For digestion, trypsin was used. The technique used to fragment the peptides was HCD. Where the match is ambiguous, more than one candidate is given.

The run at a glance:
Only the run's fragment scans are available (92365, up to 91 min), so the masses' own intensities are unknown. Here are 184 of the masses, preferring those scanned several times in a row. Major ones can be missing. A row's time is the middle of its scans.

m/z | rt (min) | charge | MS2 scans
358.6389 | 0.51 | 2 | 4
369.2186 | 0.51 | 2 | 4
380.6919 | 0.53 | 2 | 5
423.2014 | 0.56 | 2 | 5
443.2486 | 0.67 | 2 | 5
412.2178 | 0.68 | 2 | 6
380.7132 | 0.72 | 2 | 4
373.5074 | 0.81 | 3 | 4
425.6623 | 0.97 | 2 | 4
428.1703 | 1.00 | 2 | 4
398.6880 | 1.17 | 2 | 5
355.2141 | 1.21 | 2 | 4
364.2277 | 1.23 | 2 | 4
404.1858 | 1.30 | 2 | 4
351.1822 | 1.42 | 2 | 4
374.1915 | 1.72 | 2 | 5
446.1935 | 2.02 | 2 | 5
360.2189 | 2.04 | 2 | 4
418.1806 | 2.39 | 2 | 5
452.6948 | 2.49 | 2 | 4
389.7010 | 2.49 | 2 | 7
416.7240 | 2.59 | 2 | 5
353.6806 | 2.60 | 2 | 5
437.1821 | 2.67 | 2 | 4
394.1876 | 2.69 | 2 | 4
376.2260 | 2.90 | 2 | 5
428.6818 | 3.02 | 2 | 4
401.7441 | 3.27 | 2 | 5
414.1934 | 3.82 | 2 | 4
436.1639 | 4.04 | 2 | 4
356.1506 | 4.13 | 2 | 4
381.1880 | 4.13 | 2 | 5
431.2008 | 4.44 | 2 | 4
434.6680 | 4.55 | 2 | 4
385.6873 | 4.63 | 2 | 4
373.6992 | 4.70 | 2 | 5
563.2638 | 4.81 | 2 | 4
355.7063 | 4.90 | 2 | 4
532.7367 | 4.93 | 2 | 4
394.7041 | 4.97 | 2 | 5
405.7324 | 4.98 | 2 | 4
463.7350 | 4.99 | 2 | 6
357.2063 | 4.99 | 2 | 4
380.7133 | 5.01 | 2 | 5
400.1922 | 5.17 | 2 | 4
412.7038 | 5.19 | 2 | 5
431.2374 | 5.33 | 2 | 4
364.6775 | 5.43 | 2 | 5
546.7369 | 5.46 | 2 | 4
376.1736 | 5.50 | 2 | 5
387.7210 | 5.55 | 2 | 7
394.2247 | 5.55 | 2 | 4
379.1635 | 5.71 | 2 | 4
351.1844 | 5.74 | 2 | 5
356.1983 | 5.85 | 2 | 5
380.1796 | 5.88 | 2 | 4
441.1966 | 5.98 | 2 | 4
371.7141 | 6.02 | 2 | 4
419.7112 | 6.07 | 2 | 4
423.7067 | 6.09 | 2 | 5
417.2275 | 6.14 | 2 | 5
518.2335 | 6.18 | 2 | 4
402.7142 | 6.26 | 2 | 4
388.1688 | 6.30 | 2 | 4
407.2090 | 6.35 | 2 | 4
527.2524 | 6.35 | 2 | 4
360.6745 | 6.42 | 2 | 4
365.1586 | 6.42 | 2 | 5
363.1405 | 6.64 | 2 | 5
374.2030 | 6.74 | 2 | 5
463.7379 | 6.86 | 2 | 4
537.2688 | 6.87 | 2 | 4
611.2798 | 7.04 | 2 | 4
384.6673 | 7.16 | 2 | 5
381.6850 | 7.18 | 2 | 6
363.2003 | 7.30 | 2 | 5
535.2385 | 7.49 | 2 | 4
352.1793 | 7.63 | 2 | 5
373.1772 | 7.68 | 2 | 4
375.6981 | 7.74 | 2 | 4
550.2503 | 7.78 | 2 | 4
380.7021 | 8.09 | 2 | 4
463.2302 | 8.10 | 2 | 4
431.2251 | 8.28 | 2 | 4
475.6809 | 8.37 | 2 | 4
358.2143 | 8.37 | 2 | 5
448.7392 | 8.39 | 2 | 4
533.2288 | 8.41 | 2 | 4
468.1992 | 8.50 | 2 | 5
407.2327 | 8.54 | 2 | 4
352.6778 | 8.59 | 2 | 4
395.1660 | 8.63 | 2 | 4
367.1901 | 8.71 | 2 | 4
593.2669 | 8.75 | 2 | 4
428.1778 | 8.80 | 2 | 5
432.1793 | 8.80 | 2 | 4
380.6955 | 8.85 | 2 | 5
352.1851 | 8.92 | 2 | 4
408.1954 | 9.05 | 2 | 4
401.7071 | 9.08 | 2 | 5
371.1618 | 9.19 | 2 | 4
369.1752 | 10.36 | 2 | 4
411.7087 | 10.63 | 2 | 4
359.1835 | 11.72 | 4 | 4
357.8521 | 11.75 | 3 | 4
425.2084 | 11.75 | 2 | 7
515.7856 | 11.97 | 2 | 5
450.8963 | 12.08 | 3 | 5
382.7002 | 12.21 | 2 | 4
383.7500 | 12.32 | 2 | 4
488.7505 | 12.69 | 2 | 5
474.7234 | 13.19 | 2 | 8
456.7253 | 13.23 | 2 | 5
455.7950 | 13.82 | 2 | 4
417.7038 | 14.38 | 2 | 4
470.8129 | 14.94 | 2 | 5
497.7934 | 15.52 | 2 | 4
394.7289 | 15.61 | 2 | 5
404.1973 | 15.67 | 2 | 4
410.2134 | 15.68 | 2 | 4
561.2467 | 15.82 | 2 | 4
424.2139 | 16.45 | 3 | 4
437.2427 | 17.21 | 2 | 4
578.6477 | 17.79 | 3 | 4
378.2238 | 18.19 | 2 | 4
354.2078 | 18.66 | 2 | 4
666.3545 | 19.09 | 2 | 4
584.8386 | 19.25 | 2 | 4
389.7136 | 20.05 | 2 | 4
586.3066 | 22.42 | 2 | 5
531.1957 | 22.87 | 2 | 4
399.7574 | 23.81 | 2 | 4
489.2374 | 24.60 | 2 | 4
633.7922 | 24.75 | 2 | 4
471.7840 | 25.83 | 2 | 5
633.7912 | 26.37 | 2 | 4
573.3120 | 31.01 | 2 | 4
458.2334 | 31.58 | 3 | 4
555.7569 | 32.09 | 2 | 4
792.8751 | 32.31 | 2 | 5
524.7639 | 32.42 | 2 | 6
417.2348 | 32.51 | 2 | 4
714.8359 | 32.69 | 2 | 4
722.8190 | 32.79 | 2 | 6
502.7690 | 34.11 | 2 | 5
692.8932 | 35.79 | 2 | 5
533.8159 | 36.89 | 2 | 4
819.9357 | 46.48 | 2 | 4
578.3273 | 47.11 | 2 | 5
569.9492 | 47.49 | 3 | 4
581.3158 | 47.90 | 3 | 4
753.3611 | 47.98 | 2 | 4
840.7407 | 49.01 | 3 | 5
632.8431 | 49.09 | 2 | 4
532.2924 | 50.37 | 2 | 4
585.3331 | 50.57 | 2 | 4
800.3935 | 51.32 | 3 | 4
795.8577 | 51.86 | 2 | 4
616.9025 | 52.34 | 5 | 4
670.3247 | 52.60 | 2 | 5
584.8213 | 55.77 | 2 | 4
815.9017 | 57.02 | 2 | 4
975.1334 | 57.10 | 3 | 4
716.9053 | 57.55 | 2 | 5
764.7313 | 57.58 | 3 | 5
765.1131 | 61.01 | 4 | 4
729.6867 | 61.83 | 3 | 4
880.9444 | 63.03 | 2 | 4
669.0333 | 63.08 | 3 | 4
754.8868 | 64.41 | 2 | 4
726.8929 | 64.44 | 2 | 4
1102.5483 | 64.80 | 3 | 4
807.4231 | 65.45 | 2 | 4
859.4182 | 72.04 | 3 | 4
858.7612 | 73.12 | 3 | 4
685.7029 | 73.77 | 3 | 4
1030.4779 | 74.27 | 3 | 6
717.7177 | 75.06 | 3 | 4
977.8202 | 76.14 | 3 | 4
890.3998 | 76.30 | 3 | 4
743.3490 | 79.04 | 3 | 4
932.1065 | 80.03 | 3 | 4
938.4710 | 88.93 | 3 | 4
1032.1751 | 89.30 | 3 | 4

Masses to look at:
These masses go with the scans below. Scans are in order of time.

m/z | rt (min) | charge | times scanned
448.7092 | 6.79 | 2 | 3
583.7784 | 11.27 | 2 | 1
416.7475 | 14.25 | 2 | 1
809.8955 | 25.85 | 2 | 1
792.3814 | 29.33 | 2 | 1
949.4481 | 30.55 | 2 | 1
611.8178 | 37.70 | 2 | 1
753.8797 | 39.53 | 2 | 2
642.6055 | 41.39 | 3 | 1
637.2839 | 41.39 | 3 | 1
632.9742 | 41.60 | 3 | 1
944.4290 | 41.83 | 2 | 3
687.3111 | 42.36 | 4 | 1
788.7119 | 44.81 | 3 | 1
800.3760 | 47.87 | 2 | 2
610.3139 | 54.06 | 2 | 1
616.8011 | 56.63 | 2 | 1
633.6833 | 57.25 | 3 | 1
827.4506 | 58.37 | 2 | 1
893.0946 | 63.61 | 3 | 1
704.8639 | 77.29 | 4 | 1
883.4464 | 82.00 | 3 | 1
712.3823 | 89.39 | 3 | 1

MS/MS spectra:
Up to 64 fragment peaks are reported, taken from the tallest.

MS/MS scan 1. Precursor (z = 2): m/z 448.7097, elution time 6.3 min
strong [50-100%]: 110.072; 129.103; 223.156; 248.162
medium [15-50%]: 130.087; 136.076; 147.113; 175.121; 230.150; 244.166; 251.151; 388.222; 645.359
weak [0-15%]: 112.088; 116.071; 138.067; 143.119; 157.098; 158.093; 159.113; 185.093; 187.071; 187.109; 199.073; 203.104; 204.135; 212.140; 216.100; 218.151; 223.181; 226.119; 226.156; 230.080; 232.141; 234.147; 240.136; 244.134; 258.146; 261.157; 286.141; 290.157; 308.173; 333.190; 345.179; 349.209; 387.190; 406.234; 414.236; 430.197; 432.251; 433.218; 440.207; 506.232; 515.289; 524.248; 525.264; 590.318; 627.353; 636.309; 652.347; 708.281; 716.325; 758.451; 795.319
Best match: unassigned

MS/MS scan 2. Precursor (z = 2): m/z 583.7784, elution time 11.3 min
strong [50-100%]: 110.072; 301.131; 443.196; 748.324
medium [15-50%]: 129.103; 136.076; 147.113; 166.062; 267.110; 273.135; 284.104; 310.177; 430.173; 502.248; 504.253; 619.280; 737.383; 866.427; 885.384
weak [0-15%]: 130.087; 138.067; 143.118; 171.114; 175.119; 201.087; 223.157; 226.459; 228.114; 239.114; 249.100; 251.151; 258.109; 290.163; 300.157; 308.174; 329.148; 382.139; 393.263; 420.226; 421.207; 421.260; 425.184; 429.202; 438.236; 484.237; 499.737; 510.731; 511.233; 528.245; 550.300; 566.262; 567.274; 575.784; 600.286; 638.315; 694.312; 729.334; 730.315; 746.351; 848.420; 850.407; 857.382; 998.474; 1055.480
Best match: YHEVAEQYK
Conf.: very high, 99%
Interpreted peaks:
110.07: Imm-H
301.13: b2
136.08: Imm-Y
502.25: y8^2+
866.43: y7
129.10: y1-H2O
430.17: b3
267.11: internal HE
273.14: a2
737.38: y6
147.11: y1
310.18: y2
130.09: y1-NH3
638.32: y5
567.27: y4
438.24: y3
600.29: b5
848.42: y7-H2O
857.38: b7
171.11: internal VA
201.09: internal AE
239.11: internal HE-CO
258.11: internal EQ
421.21: y3-NH3
329.15: internal AEQ
420.23: y3-H2O
249.10: internal HE-H2O
429.20: internal EVAE
511.23: b4-H2O
510.73: b8^2+
300.16: internal EVA
143.12: internal VA-CO

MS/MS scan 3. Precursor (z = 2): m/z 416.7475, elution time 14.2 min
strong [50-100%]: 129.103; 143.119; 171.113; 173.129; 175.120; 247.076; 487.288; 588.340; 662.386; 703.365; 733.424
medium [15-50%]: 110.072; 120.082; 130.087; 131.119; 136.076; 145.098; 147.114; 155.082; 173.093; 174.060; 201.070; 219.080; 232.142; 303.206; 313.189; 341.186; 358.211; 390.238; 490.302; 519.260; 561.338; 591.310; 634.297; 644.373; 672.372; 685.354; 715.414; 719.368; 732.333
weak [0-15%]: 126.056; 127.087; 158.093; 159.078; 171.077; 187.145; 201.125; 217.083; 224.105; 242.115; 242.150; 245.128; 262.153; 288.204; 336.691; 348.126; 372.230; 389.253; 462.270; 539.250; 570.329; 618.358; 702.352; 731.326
Best match: VATATTLR
Conf.: very high, 99%
Interpreted peaks:
662.39: y6
143.12: a2
175.12: y1
733.42: y7
171.11: b2
490.30: y4
561.34: y5
358.21: y7-H2O^2+
715.41: y7-H2O
644.37: y6-H2O
158.09: y1-NH3
389.25: y3
372.23: y3-NH3
288.20: y2

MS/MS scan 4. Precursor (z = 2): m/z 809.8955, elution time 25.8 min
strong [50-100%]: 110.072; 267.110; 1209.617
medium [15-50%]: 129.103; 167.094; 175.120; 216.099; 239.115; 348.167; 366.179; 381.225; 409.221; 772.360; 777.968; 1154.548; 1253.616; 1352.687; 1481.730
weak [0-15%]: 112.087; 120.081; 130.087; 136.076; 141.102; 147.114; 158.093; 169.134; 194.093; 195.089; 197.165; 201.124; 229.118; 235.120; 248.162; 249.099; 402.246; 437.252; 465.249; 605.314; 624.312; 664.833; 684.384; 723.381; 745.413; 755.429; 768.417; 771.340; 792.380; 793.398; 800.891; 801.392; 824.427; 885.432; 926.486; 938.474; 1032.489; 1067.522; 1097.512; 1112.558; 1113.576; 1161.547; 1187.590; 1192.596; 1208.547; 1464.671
Best match: HEVVSENTVGSFSAR
Conf.: very high, 99%
Interpreted peaks:
110.07: Imm-H
267.11: b2
1352.69: y13
1154.55: y11
1253.62: y12
175.12: y1
366.18: b3
348.17: b3-H2O
239.12: a2
216.10: internal NT
1481.73: y14
938.47: y9
249.10: b2-H2O
465.25: b4
624.31: y6
801.39: precursor-NH3^2+
1067.52: y10
800.89: precursor-H2O^2+
824.43: y8
723.38: y7
120.08: Imm-F
201.12: internal TV
158.09: y1-NH3
229.12: internal EV
437.25: a4
112.09: Imm-R-NH3

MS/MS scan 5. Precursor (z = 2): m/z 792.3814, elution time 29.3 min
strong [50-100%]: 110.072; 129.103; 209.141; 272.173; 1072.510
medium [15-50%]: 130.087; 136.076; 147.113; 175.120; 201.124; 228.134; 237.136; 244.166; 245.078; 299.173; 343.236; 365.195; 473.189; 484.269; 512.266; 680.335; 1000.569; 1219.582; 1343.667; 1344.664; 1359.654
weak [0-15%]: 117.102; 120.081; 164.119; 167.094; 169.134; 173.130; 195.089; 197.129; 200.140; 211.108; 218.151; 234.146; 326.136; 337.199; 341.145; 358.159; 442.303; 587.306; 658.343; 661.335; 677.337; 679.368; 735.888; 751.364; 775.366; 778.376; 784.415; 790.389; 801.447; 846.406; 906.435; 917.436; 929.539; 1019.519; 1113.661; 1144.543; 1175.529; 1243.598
Best match: GLGHFPEGQPYEPR
Conf.: very high, 99%
Interpreted peaks:
272.17: y2
110.07: Imm-H
1072.51: y9
175.12: y1
228.13: b3
484.27: a5
512.27: b5
365.20: b4
1219.58: y10
136.08: Imm-Y
337.20: a4
846.41: y7
120.08: Imm-F
661.34: y5
200.14: a3

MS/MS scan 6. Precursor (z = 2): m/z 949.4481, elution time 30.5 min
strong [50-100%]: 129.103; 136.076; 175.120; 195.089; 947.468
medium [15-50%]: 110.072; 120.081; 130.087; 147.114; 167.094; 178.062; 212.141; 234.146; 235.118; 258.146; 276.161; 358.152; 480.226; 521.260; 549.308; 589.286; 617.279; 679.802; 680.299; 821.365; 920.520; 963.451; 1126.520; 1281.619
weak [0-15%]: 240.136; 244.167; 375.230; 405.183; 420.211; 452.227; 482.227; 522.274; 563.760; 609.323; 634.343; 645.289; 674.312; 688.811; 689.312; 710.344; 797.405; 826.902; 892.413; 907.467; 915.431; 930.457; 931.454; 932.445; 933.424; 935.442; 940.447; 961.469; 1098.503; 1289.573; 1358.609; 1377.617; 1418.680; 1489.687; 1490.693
Best match: SASPHHGFAAYYSFVEK
Conf.: very high, 99%
Interpreted peaks:
129.10: y1-H2O
136.08: Imm-Y
147.11: y1
110.07: Imm-H
258.15: y2-H2O
120.08: Imm-F
963.45: b10
680.30: b13-H2O^2+ M+1
1281.62: y11
617.28: b6
679.80: b13-H2O^2+
1126.52: b11
130.09: y1-NH3
276.16: y2
589.29: a6
480.23: b5
821.37: b8
1418.68: y12
609.32: y5
482.23: b10^2+
940.45: precursor-H2O^2+
375.23: y3
826.90: y14^2+
563.76: b11^2+
645.29: b12^2+
1358.61: b13-H2O
892.41: b9
689.31: b13^2+ M+1
452.23: a5
688.81: b13^2+
935.44: y7
1289.57: b12
674.31: b7

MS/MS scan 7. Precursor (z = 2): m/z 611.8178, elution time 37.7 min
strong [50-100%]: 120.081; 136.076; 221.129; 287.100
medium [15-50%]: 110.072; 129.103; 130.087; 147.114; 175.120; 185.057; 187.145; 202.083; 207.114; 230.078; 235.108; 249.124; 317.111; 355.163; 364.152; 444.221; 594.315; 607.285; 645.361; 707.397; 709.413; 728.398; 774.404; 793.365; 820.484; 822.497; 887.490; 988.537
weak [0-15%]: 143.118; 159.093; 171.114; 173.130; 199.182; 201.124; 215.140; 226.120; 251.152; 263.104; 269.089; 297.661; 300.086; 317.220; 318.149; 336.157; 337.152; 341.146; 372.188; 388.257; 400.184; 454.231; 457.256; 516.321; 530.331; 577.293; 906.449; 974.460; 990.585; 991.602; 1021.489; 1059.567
Best match: YATLEDAAAGIK
Conf.: very high, 99%
Interpreted peaks:
136.08: Imm-Y
207.11: a2
129.10: y1-H2O
774.40: y8
235.11: b2
147.11: y1
645.36: y7
988.54: y10
130.09: y1-NH3
887.49: y9
388.26: y4
336.16: b3
318.15: b3-H2O
317.22: y3
530.33: y6
1059.57: y11

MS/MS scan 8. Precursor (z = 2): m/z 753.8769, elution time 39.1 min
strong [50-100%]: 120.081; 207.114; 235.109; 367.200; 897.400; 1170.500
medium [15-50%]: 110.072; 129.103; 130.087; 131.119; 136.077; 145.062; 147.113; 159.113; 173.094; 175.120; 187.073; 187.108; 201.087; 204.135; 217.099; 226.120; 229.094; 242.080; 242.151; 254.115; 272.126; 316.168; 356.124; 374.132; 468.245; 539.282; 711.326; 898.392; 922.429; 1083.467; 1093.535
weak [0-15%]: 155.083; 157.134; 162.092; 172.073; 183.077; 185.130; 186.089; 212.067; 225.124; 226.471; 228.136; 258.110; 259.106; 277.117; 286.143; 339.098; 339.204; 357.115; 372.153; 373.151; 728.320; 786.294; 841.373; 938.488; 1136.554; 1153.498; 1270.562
Best match: LQETIDDFNANVK
Conf.: high, 90%
Interpreted peaks:
120.08: Imm-F
129.10: y1-H2O
242.15: b2
147.11: y1
922.43: y8
130.09: y1-NH3
225.12: b2-NH3
1136.55: y10
Probably mixed in: FSVSGEGEGDATYGK (2+), giving y2 204.14, b2 235.11, y3 367.20, y4 468.25, y5 539.28, y7 711.33, y9 897.40

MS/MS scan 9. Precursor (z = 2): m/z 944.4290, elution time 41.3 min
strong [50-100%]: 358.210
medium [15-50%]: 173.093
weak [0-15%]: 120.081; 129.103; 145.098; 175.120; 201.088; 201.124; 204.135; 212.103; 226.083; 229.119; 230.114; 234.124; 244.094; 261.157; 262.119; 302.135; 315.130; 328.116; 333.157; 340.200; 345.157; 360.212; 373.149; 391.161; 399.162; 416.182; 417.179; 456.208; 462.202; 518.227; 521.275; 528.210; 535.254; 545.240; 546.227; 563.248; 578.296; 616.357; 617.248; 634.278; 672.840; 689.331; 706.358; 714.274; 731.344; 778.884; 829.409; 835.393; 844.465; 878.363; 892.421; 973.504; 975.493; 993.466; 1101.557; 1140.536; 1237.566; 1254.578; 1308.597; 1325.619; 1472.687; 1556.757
Best match: TAENFANFTGEQGYPGGK
Conf.: very high, 99%
Interpreted peaks:
358.21: y4
173.09: b2
993.47: y10
145.10: a2
892.42: y9
578.30: y6
1325.62: y13
261.16: y3
1254.58: y12
1140.54: y11
244.09: internal EN
416.18: b4
302.14: b3
563.25: b5
204.14: y2
521.28: y5
340.20: y4-H2O
706.36: y7
120.08: Imm-F
262.12: internal NF
129.10: y1-H2O
315.13: internal AEN
333.16: internal NFA
234.12: internal NF-CO
689.33: y7-NH3
226.08: internal EN-H2O
546.23: b5-NH3
545.24: b5-H2O
391.16: internal ENF
201.09: internal AE
212.10: internal PGG
1472.69: y14
1308.60: y13-NH3
373.15: internal ENF-H2O
835.39: y8
535.25: a5
462.20: internal AENF

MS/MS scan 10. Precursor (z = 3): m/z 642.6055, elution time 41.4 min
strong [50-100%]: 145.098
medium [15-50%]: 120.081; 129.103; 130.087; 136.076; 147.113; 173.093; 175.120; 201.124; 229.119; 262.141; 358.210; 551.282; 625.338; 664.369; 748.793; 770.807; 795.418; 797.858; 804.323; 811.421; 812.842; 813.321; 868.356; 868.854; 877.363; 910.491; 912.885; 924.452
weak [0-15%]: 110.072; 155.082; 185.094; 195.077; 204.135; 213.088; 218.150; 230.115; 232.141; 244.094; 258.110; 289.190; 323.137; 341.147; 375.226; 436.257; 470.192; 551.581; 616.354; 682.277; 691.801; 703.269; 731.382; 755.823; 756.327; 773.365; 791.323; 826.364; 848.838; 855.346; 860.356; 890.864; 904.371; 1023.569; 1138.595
Best match: TAENFANFTGEQGYPGGK with a calcium ion in place of two protons (+37.947 Da); the site is not settled
Conf.: low, 40%
Interpreted peaks:
145.10: a2
147.11: y1
173.09: b2
129.10: y1-H2O
136.08: Imm-Y
877.36: y16^2+
130.09: y1-NH3
868.85: y16-NH3^2+
358.21: y4
812.84: y15^2+
868.36: y16-H2O^2+
120.08: Imm-F
804.32: y15-NH3^2+
912.89: y17^2+
756.33: y14^2+ M+1
204.14: y2
755.82: y14^2+
155.08: b2-H2O
244.09: internal EN
904.37: y17-NH3^2+

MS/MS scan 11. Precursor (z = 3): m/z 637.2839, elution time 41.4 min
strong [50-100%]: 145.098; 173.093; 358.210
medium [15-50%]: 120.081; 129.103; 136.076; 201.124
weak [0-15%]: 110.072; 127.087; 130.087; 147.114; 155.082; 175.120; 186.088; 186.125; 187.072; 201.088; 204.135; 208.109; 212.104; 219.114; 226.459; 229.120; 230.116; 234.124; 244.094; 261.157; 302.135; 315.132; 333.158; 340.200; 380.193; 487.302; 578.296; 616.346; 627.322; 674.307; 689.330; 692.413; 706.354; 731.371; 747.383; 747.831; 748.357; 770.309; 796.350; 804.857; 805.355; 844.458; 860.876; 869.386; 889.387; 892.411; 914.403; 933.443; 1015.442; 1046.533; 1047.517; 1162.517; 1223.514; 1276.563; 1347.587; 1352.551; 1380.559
Against scan 9, this peptide measures about 21.99 Da heavier. The peaks in common include scan 9's b2, b3, y2, y3, y4, y6 and y7. Moved by the same mass: that scan's y9 to 914.40, y10 to 1015.44, y11 to 1162.52, y12 to 1276.56, y13 to 1347.59.
Best match: TAENFANFTGEQGYPGGK with a sodium ion in place of a proton (+21.982 Da) (unlocalised)
Conf.: high, 90%
Interpreted peaks:
145.10: a2
358.21: y4
173.09: b2
120.08: Imm-F
136.08: Imm-Y
129.10: y1-H2O
1015.44: y10
261.16: y3
204.14: y2
1276.56: y12
914.40: y9
147.11: y1
1162.52: y11
244.09: internal EN
869.39: y16^2+
674.31: y13^2+
578.30: y6
805.36: y15^2+ M+1
747.83: y14^2+
201.09: internal AE
860.88: y16-NH3^2+
340.20: y4-H2O
155.08: b2-H2O
689.33: y7-NH3
333.16: internal NFA
1347.59: y13
130.09: y1-NH3
302.14: b3
706.35: y7
804.86: y15^2+
212.10: internal PGG
219.11: internal FA
186.13: y2-H2O
186.09: internal AN
315.13: internal AEN
796.35: y15-NH3^2+

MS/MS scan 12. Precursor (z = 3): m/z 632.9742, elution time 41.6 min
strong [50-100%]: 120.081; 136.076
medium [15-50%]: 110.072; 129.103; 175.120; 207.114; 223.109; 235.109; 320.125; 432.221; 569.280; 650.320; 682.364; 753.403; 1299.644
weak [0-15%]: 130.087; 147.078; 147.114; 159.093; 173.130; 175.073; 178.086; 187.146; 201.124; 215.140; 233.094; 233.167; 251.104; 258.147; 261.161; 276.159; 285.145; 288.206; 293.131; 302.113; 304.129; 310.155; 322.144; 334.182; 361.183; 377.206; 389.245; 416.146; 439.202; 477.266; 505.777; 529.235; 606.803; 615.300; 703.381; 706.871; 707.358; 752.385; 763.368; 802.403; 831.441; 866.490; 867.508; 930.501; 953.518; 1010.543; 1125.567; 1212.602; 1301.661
Best match: YSSFLSSDGSIAIHAGER
Conf.: very high, 99%
Interpreted peaks:
136.08: Imm-Y
120.08: Imm-F
753.40: y7
569.28: y5
235.11: internal SF
207.11: internal SF-CO
175.12: y1
223.11: a2
650.32: y13^2+
682.36: y6
432.22: y4
320.13: b3-H2O
1299.64: y13
110.07: Imm-H
1010.54: y10
866.49: y8
251.10: b2
233.09: b2-H2O
1212.60: y12
1125.57: y11
505.78: y10^2+
233.17: internal FL-CO
201.12: internal LS
361.18: y3
606.80: y12^2+
953.52: y9
285.15: y5^2+
173.13: internal LS-CO
261.16: internal FL
706.87: y14^2+
147.08: internal SS-CO
175.07: internal SS
377.21: y7^2+
258.15: internal GSI
477.27: y9^2+

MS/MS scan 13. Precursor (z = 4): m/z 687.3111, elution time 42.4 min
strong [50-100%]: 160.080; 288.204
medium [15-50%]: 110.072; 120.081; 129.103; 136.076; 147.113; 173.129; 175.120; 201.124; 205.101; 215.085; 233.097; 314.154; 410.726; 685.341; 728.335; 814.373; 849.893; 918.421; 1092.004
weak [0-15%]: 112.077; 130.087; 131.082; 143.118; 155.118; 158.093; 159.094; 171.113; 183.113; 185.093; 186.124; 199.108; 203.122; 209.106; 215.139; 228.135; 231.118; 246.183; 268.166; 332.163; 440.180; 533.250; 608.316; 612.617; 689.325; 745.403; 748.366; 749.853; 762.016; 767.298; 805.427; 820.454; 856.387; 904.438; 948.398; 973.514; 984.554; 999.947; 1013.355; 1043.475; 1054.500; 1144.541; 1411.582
Best match: MTVMTPSYHAESYSPEDNRFDLR
Conf.: very high, 99%
Interpreted peaks:
288.20: y2
120.08: Imm-F
110.07: Imm-H
728.34: y18^3+
215.09: b2-H2O
849.89: y14^2+
205.10: a2
136.08: Imm-Y
233.10: b2
175.12: y1
1092.00: y18^2+
173.13: internal TV-CO
918.42: y15^2+
201.12: internal TV
314.15: b3-H2O
410.73: y6^2+
814.37: y13^2+
203.12: internal VM-CO
171.11: internal TP-CO
762.02: y19^3+
749.85: y12^2+
231.12: internal VM
1043.48: y17^2+
199.11: internal TP
332.16: b3
209.11: internal HA
612.62: y15^3+
999.95: y16^2+
533.25: internal DNRF
185.09: internal PS
158.09: y1-NH3
1144.54: y9-NH3
183.11: internal TV-H2O

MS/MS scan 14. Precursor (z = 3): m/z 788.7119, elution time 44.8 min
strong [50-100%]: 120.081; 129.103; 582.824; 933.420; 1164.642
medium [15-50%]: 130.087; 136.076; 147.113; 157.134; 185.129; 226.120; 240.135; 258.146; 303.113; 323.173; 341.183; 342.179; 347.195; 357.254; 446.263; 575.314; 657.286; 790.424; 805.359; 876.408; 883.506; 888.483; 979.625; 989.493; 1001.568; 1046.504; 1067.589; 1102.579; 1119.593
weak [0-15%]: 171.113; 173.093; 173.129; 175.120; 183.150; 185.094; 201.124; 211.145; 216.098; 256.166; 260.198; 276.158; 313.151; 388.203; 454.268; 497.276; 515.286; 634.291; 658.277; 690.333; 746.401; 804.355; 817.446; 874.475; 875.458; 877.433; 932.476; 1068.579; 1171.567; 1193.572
Best match: AIATSAPQSSQEFLGADDEVAEK
Conf.: very high, 99%
Interpreted peaks:
933.42: y9
120.08: Imm-F
129.10: y1-H2O
157.13: a2
147.11: y1
185.13: b2
1046.50: y10
657.29: internal PQSSQE
347.20: y3
130.09: y1-NH3
805.36: y7
446.26: y4
876.41: y8
258.15: y2-H2O
313.15: internal PQS
1193.57: y11
256.17: b3
1171.57: b12
690.33: y6
497.28: b6-H2O
515.29: b6
276.16: y2
804.36: y15-NH3^2+

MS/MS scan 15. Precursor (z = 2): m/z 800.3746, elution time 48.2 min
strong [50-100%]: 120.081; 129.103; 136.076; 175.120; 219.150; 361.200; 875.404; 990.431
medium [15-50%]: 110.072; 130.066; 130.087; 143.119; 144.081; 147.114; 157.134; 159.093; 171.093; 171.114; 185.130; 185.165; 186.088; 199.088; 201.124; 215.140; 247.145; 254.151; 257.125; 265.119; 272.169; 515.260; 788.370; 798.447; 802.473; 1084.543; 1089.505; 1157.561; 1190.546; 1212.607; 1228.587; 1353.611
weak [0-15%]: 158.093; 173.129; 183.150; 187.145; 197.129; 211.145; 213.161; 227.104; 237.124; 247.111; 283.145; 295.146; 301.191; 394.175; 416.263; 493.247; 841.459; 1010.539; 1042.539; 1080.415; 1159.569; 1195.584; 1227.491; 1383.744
Best match: VFYTVDSPTNDWR
Conf.: very high, 99%
Interpreted peaks:
136.08: Imm-Y
120.08: Imm-F
990.43: y8
875.40: y7
175.12: y1
219.15: a2
361.20: y2
247.15: b2
788.37: y6
1190.55: y10
1089.51: y9
1353.61: y11
159.09: Imm-W
265.12: internal YT
201.12: internal TV
493.25: b4-H2O
173.13: internal TV-CO
237.12: internal YT-CO
158.09: y1-NH3
247.11: internal YT-H2O

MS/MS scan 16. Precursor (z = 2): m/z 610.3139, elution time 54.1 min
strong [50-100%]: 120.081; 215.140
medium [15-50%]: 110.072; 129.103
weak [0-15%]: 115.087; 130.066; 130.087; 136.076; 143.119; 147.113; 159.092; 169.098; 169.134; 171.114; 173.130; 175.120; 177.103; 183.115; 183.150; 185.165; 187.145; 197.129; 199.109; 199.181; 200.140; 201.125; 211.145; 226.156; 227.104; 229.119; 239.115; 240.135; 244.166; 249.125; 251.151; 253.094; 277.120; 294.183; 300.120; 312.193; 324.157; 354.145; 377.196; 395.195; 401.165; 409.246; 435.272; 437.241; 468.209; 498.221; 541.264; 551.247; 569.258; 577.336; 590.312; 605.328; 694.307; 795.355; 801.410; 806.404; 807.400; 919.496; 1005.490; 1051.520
Best match: TPSDPAPEPIPV
Conf.: very high, 99%
Interpreted peaks:
215.14: y2
795.36: b8
569.26: b6
199.11: b2
395.20: internal PAPE
324.16: internal PEP
401.17: b4
1005.49: b10
300.12: internal PSD
551.25: b6-H2O
197.13: y2-H2O
468.21: internal PSDPA
437.24: internal PEPI
171.11: a2
541.26: a6
498.22: b5
605.33: internal PAPEPI

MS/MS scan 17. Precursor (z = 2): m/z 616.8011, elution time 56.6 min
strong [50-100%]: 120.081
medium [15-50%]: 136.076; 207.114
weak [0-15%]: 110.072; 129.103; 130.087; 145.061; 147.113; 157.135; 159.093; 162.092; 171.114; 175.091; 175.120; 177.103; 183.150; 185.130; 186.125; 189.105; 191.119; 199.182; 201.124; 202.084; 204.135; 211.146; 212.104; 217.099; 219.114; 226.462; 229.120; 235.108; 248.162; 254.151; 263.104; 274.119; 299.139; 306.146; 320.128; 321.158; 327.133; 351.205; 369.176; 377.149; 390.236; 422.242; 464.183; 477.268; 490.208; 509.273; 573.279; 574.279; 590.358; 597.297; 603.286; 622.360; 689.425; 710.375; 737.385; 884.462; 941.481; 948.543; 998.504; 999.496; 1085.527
Best match: FSGGFDISAFGK
Conf.: very high, 99%
Interpreted peaks:
120.08: Imm-F
207.11: a2
509.27: y5
351.21: y3
129.10: y1-H2O
147.11: y1
204.14: y2
998.50: y10
235.11: b2
1085.53: y11
622.36: y6
737.39: y7
422.24: y4
217.10: b2-H2O
377.15: internal GGFD
191.12: internal AF-CO
274.12: b3-H2O
320.13: internal GFD
130.09: y1-NH3
186.13: y2-H2O
201.12: internal IS
219.11: internal AF
229.12: internal DI
941.48: y9
884.46: y8
145.06: internal SG
263.10: internal FD
202.08: internal SGG
306.15: internal SAF
Probably mixed in: YYYLPNASDAVISAATK (3+), giving y2 248.16, b2 327.13, y4 390.24, y5 477.27, y6 590.36, b4 603.29, y7 689.43

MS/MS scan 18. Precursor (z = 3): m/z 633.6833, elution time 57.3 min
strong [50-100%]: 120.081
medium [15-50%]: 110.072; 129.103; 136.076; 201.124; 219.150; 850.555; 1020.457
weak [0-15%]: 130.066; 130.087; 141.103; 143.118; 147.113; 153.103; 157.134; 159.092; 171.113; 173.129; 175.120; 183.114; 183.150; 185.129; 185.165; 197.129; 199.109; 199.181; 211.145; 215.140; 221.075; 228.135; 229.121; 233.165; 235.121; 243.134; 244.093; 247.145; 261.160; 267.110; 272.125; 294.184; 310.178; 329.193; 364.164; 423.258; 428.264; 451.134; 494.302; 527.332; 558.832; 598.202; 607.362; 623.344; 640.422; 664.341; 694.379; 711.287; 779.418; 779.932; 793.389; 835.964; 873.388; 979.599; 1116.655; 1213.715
Best match: DLLNETPHEPLIVVGPR
Conf.: very high, 99%
Interpreted peaks:
201.12: a2
850.56: y8
110.07: Imm-H
229.12: b2
175.12: y1
1213.72: y11
979.60: y9
607.36: y11^2+
527.33: y5
558.83: y10^2+
364.16: internal PHE
329.19: y3
1116.66: y10
428.26: y4
779.42: y14^2+
835.96: y15^2+
640.42: y6

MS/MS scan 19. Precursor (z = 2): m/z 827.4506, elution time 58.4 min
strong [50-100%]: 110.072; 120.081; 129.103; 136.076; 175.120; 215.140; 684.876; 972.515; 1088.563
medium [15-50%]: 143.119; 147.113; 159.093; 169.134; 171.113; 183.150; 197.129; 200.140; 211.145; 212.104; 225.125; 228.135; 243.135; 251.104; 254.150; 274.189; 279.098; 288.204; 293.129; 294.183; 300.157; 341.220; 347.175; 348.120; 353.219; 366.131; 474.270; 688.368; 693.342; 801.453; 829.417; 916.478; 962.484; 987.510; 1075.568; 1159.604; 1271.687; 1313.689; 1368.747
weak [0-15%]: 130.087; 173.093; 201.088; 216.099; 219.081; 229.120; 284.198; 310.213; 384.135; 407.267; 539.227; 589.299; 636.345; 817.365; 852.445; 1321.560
Best match: NLLNNIPENIGSLSR
Conf.: high, 90%
Interpreted peaks:
972.52: y9
175.12: y1
341.22: b3
200.14: a2
228.14: b2
1313.69: y12
Probably mixed in: GLLPPVISTQELQEK (2+), giving y1 147.11, b2 171.11, b3 284.20, y8 962.48, y9 1075.57, y11 1271.69, y12 1368.75

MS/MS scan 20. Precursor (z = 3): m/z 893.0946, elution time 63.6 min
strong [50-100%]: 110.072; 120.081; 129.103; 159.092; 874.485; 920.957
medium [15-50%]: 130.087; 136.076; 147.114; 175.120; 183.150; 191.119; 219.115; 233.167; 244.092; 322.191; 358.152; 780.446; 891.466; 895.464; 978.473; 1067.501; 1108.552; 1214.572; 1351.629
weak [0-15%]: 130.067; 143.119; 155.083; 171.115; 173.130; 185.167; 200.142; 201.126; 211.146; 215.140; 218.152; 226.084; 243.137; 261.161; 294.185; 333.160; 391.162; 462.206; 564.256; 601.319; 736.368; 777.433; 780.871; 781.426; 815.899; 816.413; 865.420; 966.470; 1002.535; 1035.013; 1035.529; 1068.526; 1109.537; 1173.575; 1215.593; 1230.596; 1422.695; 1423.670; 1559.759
Best match: AFNEFLDPLAHAHFTTEGEVEFR
Conf.: very high, 99%
Interpreted peaks:
120.08: Imm-F
110.07: Imm-H
920.96: y16^2+
175.12: y1
191.12: a2
1351.63: y11
1214.57: y10
219.12: b2
1108.55: y19^2+
322.19: y2
978.47: y17^2+
1067.50: y9
1422.70: y12
391.16: internal FNE
1035.01: y18^2+
333.16: b3
966.47: y8
736.37: y6
1559.76: y13
462.21: b4
815.90: y14^2+
865.42: y7

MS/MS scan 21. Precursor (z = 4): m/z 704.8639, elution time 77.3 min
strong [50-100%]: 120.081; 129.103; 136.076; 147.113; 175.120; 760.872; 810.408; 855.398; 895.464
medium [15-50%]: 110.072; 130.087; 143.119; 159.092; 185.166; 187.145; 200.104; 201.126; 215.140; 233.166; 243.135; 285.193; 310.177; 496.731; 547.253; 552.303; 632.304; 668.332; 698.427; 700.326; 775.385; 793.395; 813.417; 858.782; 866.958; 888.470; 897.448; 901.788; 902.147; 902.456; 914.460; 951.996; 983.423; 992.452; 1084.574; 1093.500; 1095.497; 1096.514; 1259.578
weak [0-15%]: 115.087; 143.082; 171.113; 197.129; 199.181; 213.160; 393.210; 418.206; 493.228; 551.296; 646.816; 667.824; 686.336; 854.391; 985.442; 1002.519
Best match: LEGERDITLGFVDLLRDDVIEQDR
Conf.: high, 90%
Interpreted peaks:
895.46: y15^2+
120.08: Imm-F
175.12: y1
215.14: a2
858.78: y22^3+
547.25: y4
1084.57: b10
914.46: b8
243.14: b2
952.00: y16^2+
897.45: b8-NH3
901.79: y23^3+
866.96: y14^2+
700.33: b6
813.42: b7
1002.52: y17^2+
418.21: y3

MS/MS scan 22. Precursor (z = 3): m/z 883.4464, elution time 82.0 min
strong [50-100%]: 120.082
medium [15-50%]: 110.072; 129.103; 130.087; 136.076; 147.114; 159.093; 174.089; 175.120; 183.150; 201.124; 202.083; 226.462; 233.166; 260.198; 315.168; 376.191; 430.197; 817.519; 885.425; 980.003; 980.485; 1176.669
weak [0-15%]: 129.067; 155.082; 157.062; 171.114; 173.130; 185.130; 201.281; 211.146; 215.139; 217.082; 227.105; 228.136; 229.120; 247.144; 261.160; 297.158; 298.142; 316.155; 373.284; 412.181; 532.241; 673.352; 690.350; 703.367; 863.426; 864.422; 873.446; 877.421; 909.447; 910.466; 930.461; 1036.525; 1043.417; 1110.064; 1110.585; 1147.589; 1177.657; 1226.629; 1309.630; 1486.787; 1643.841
Best match: NSLDFIVDTASGDHPFDPYLALLK
Conf.: very high, 99%
Interpreted peaks:
120.08: Imm-F
129.10: y1-H2O
147.11: y1
136.08: Imm-Y
202.08: b2
110.07: Imm-H
817.52: y7
1176.67: y10
260.20: y2
174.09: a2
130.09: y1-NH3
376.19: internal LDF
430.20: b4
315.17: b3
233.17: internal FI-CO
201.12: internal SL
980.00: y18^2+
373.28: y3
298.14: b3-NH3
173.13: internal SL-CO
185.13: internal LA
930.46: y17^2+
217.08: internal DT
412.18: b4-H2O
1643.84: y15
1110.06: y20^2+
690.35: b6
261.16: internal FI
297.16: b3-H2O
229.12: internal LD

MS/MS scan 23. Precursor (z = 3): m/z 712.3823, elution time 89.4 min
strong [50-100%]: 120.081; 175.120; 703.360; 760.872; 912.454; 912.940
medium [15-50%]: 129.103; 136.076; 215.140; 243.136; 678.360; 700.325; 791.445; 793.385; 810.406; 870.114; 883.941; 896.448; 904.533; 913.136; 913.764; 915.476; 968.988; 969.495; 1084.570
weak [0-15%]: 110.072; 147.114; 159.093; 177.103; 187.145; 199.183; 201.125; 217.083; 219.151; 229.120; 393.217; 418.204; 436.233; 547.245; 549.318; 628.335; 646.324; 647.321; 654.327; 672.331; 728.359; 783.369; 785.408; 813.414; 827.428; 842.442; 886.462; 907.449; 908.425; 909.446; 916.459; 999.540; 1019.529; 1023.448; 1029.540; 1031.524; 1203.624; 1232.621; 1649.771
Best match: TDVEAATDLTTLLIEIFNR
Conf.: high, 90%
Interpreted peaks:
120.08: Imm-F
175.12: y1
791.45: y6
678.36: y5
904.53: y7
217.08: b2
549.32: y4
436.23: y3
Probably mixed in: LEGERDITLGFVDLLRDDFVEQDR (4+), giving b2 243.14, y3 418.20, y5 646.32, b6 700.33, y6 793.39, b7 813.41, y8 1023.45, b10 1084.57

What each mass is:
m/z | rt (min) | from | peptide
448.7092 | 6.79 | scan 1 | unknown
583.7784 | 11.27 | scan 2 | YHEVAEQYK
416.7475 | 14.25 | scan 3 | VATATTLR
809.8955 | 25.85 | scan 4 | HEVVSENTVGSFSAR
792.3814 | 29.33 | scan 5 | GLGHFPEGQPYEPR
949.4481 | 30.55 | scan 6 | SASPHHGFAAYYSFVEK
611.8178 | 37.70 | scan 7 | YATLEDAAAGIK
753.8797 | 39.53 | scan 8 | LQETIDDFNANVK
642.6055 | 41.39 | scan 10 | TAENFANFTGEQGYPGGK with a calcium ion in place of two protons (+37.947 Da); the site is not settled (only a guess)
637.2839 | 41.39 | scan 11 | TAENFANFTGEQGYPGGK with a sodium ion in place of a proton (+21.982 Da); the site is not settled
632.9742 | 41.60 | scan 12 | YSSFLSSDGSIAIHAGER
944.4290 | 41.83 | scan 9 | TAENFANFTGEQGYPGGK
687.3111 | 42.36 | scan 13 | MTVMTPSYHAESYSPEDNRFDLR
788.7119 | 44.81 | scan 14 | AIATSAPQSSQEFLGADDEVAEK
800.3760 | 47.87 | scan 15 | VFYTVDSPTNDWR
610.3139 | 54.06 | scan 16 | TPSDPAPEPIPV
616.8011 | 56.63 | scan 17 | FSGGFDISAFGK
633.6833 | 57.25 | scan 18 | DLLNETPHEPLIVVGPR
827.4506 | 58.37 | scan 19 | NLLNNIPENIGSLSR
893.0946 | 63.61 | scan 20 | AFNEFLDPLAHAHFTTEGEVEFR
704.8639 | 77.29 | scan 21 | LEGERDITLGFVDLLRDDVIEQDR
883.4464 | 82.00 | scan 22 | NSLDFIVDTASGDHPFDPYLALLK
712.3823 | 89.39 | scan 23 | TDVEAATDLTTLLIEIFNR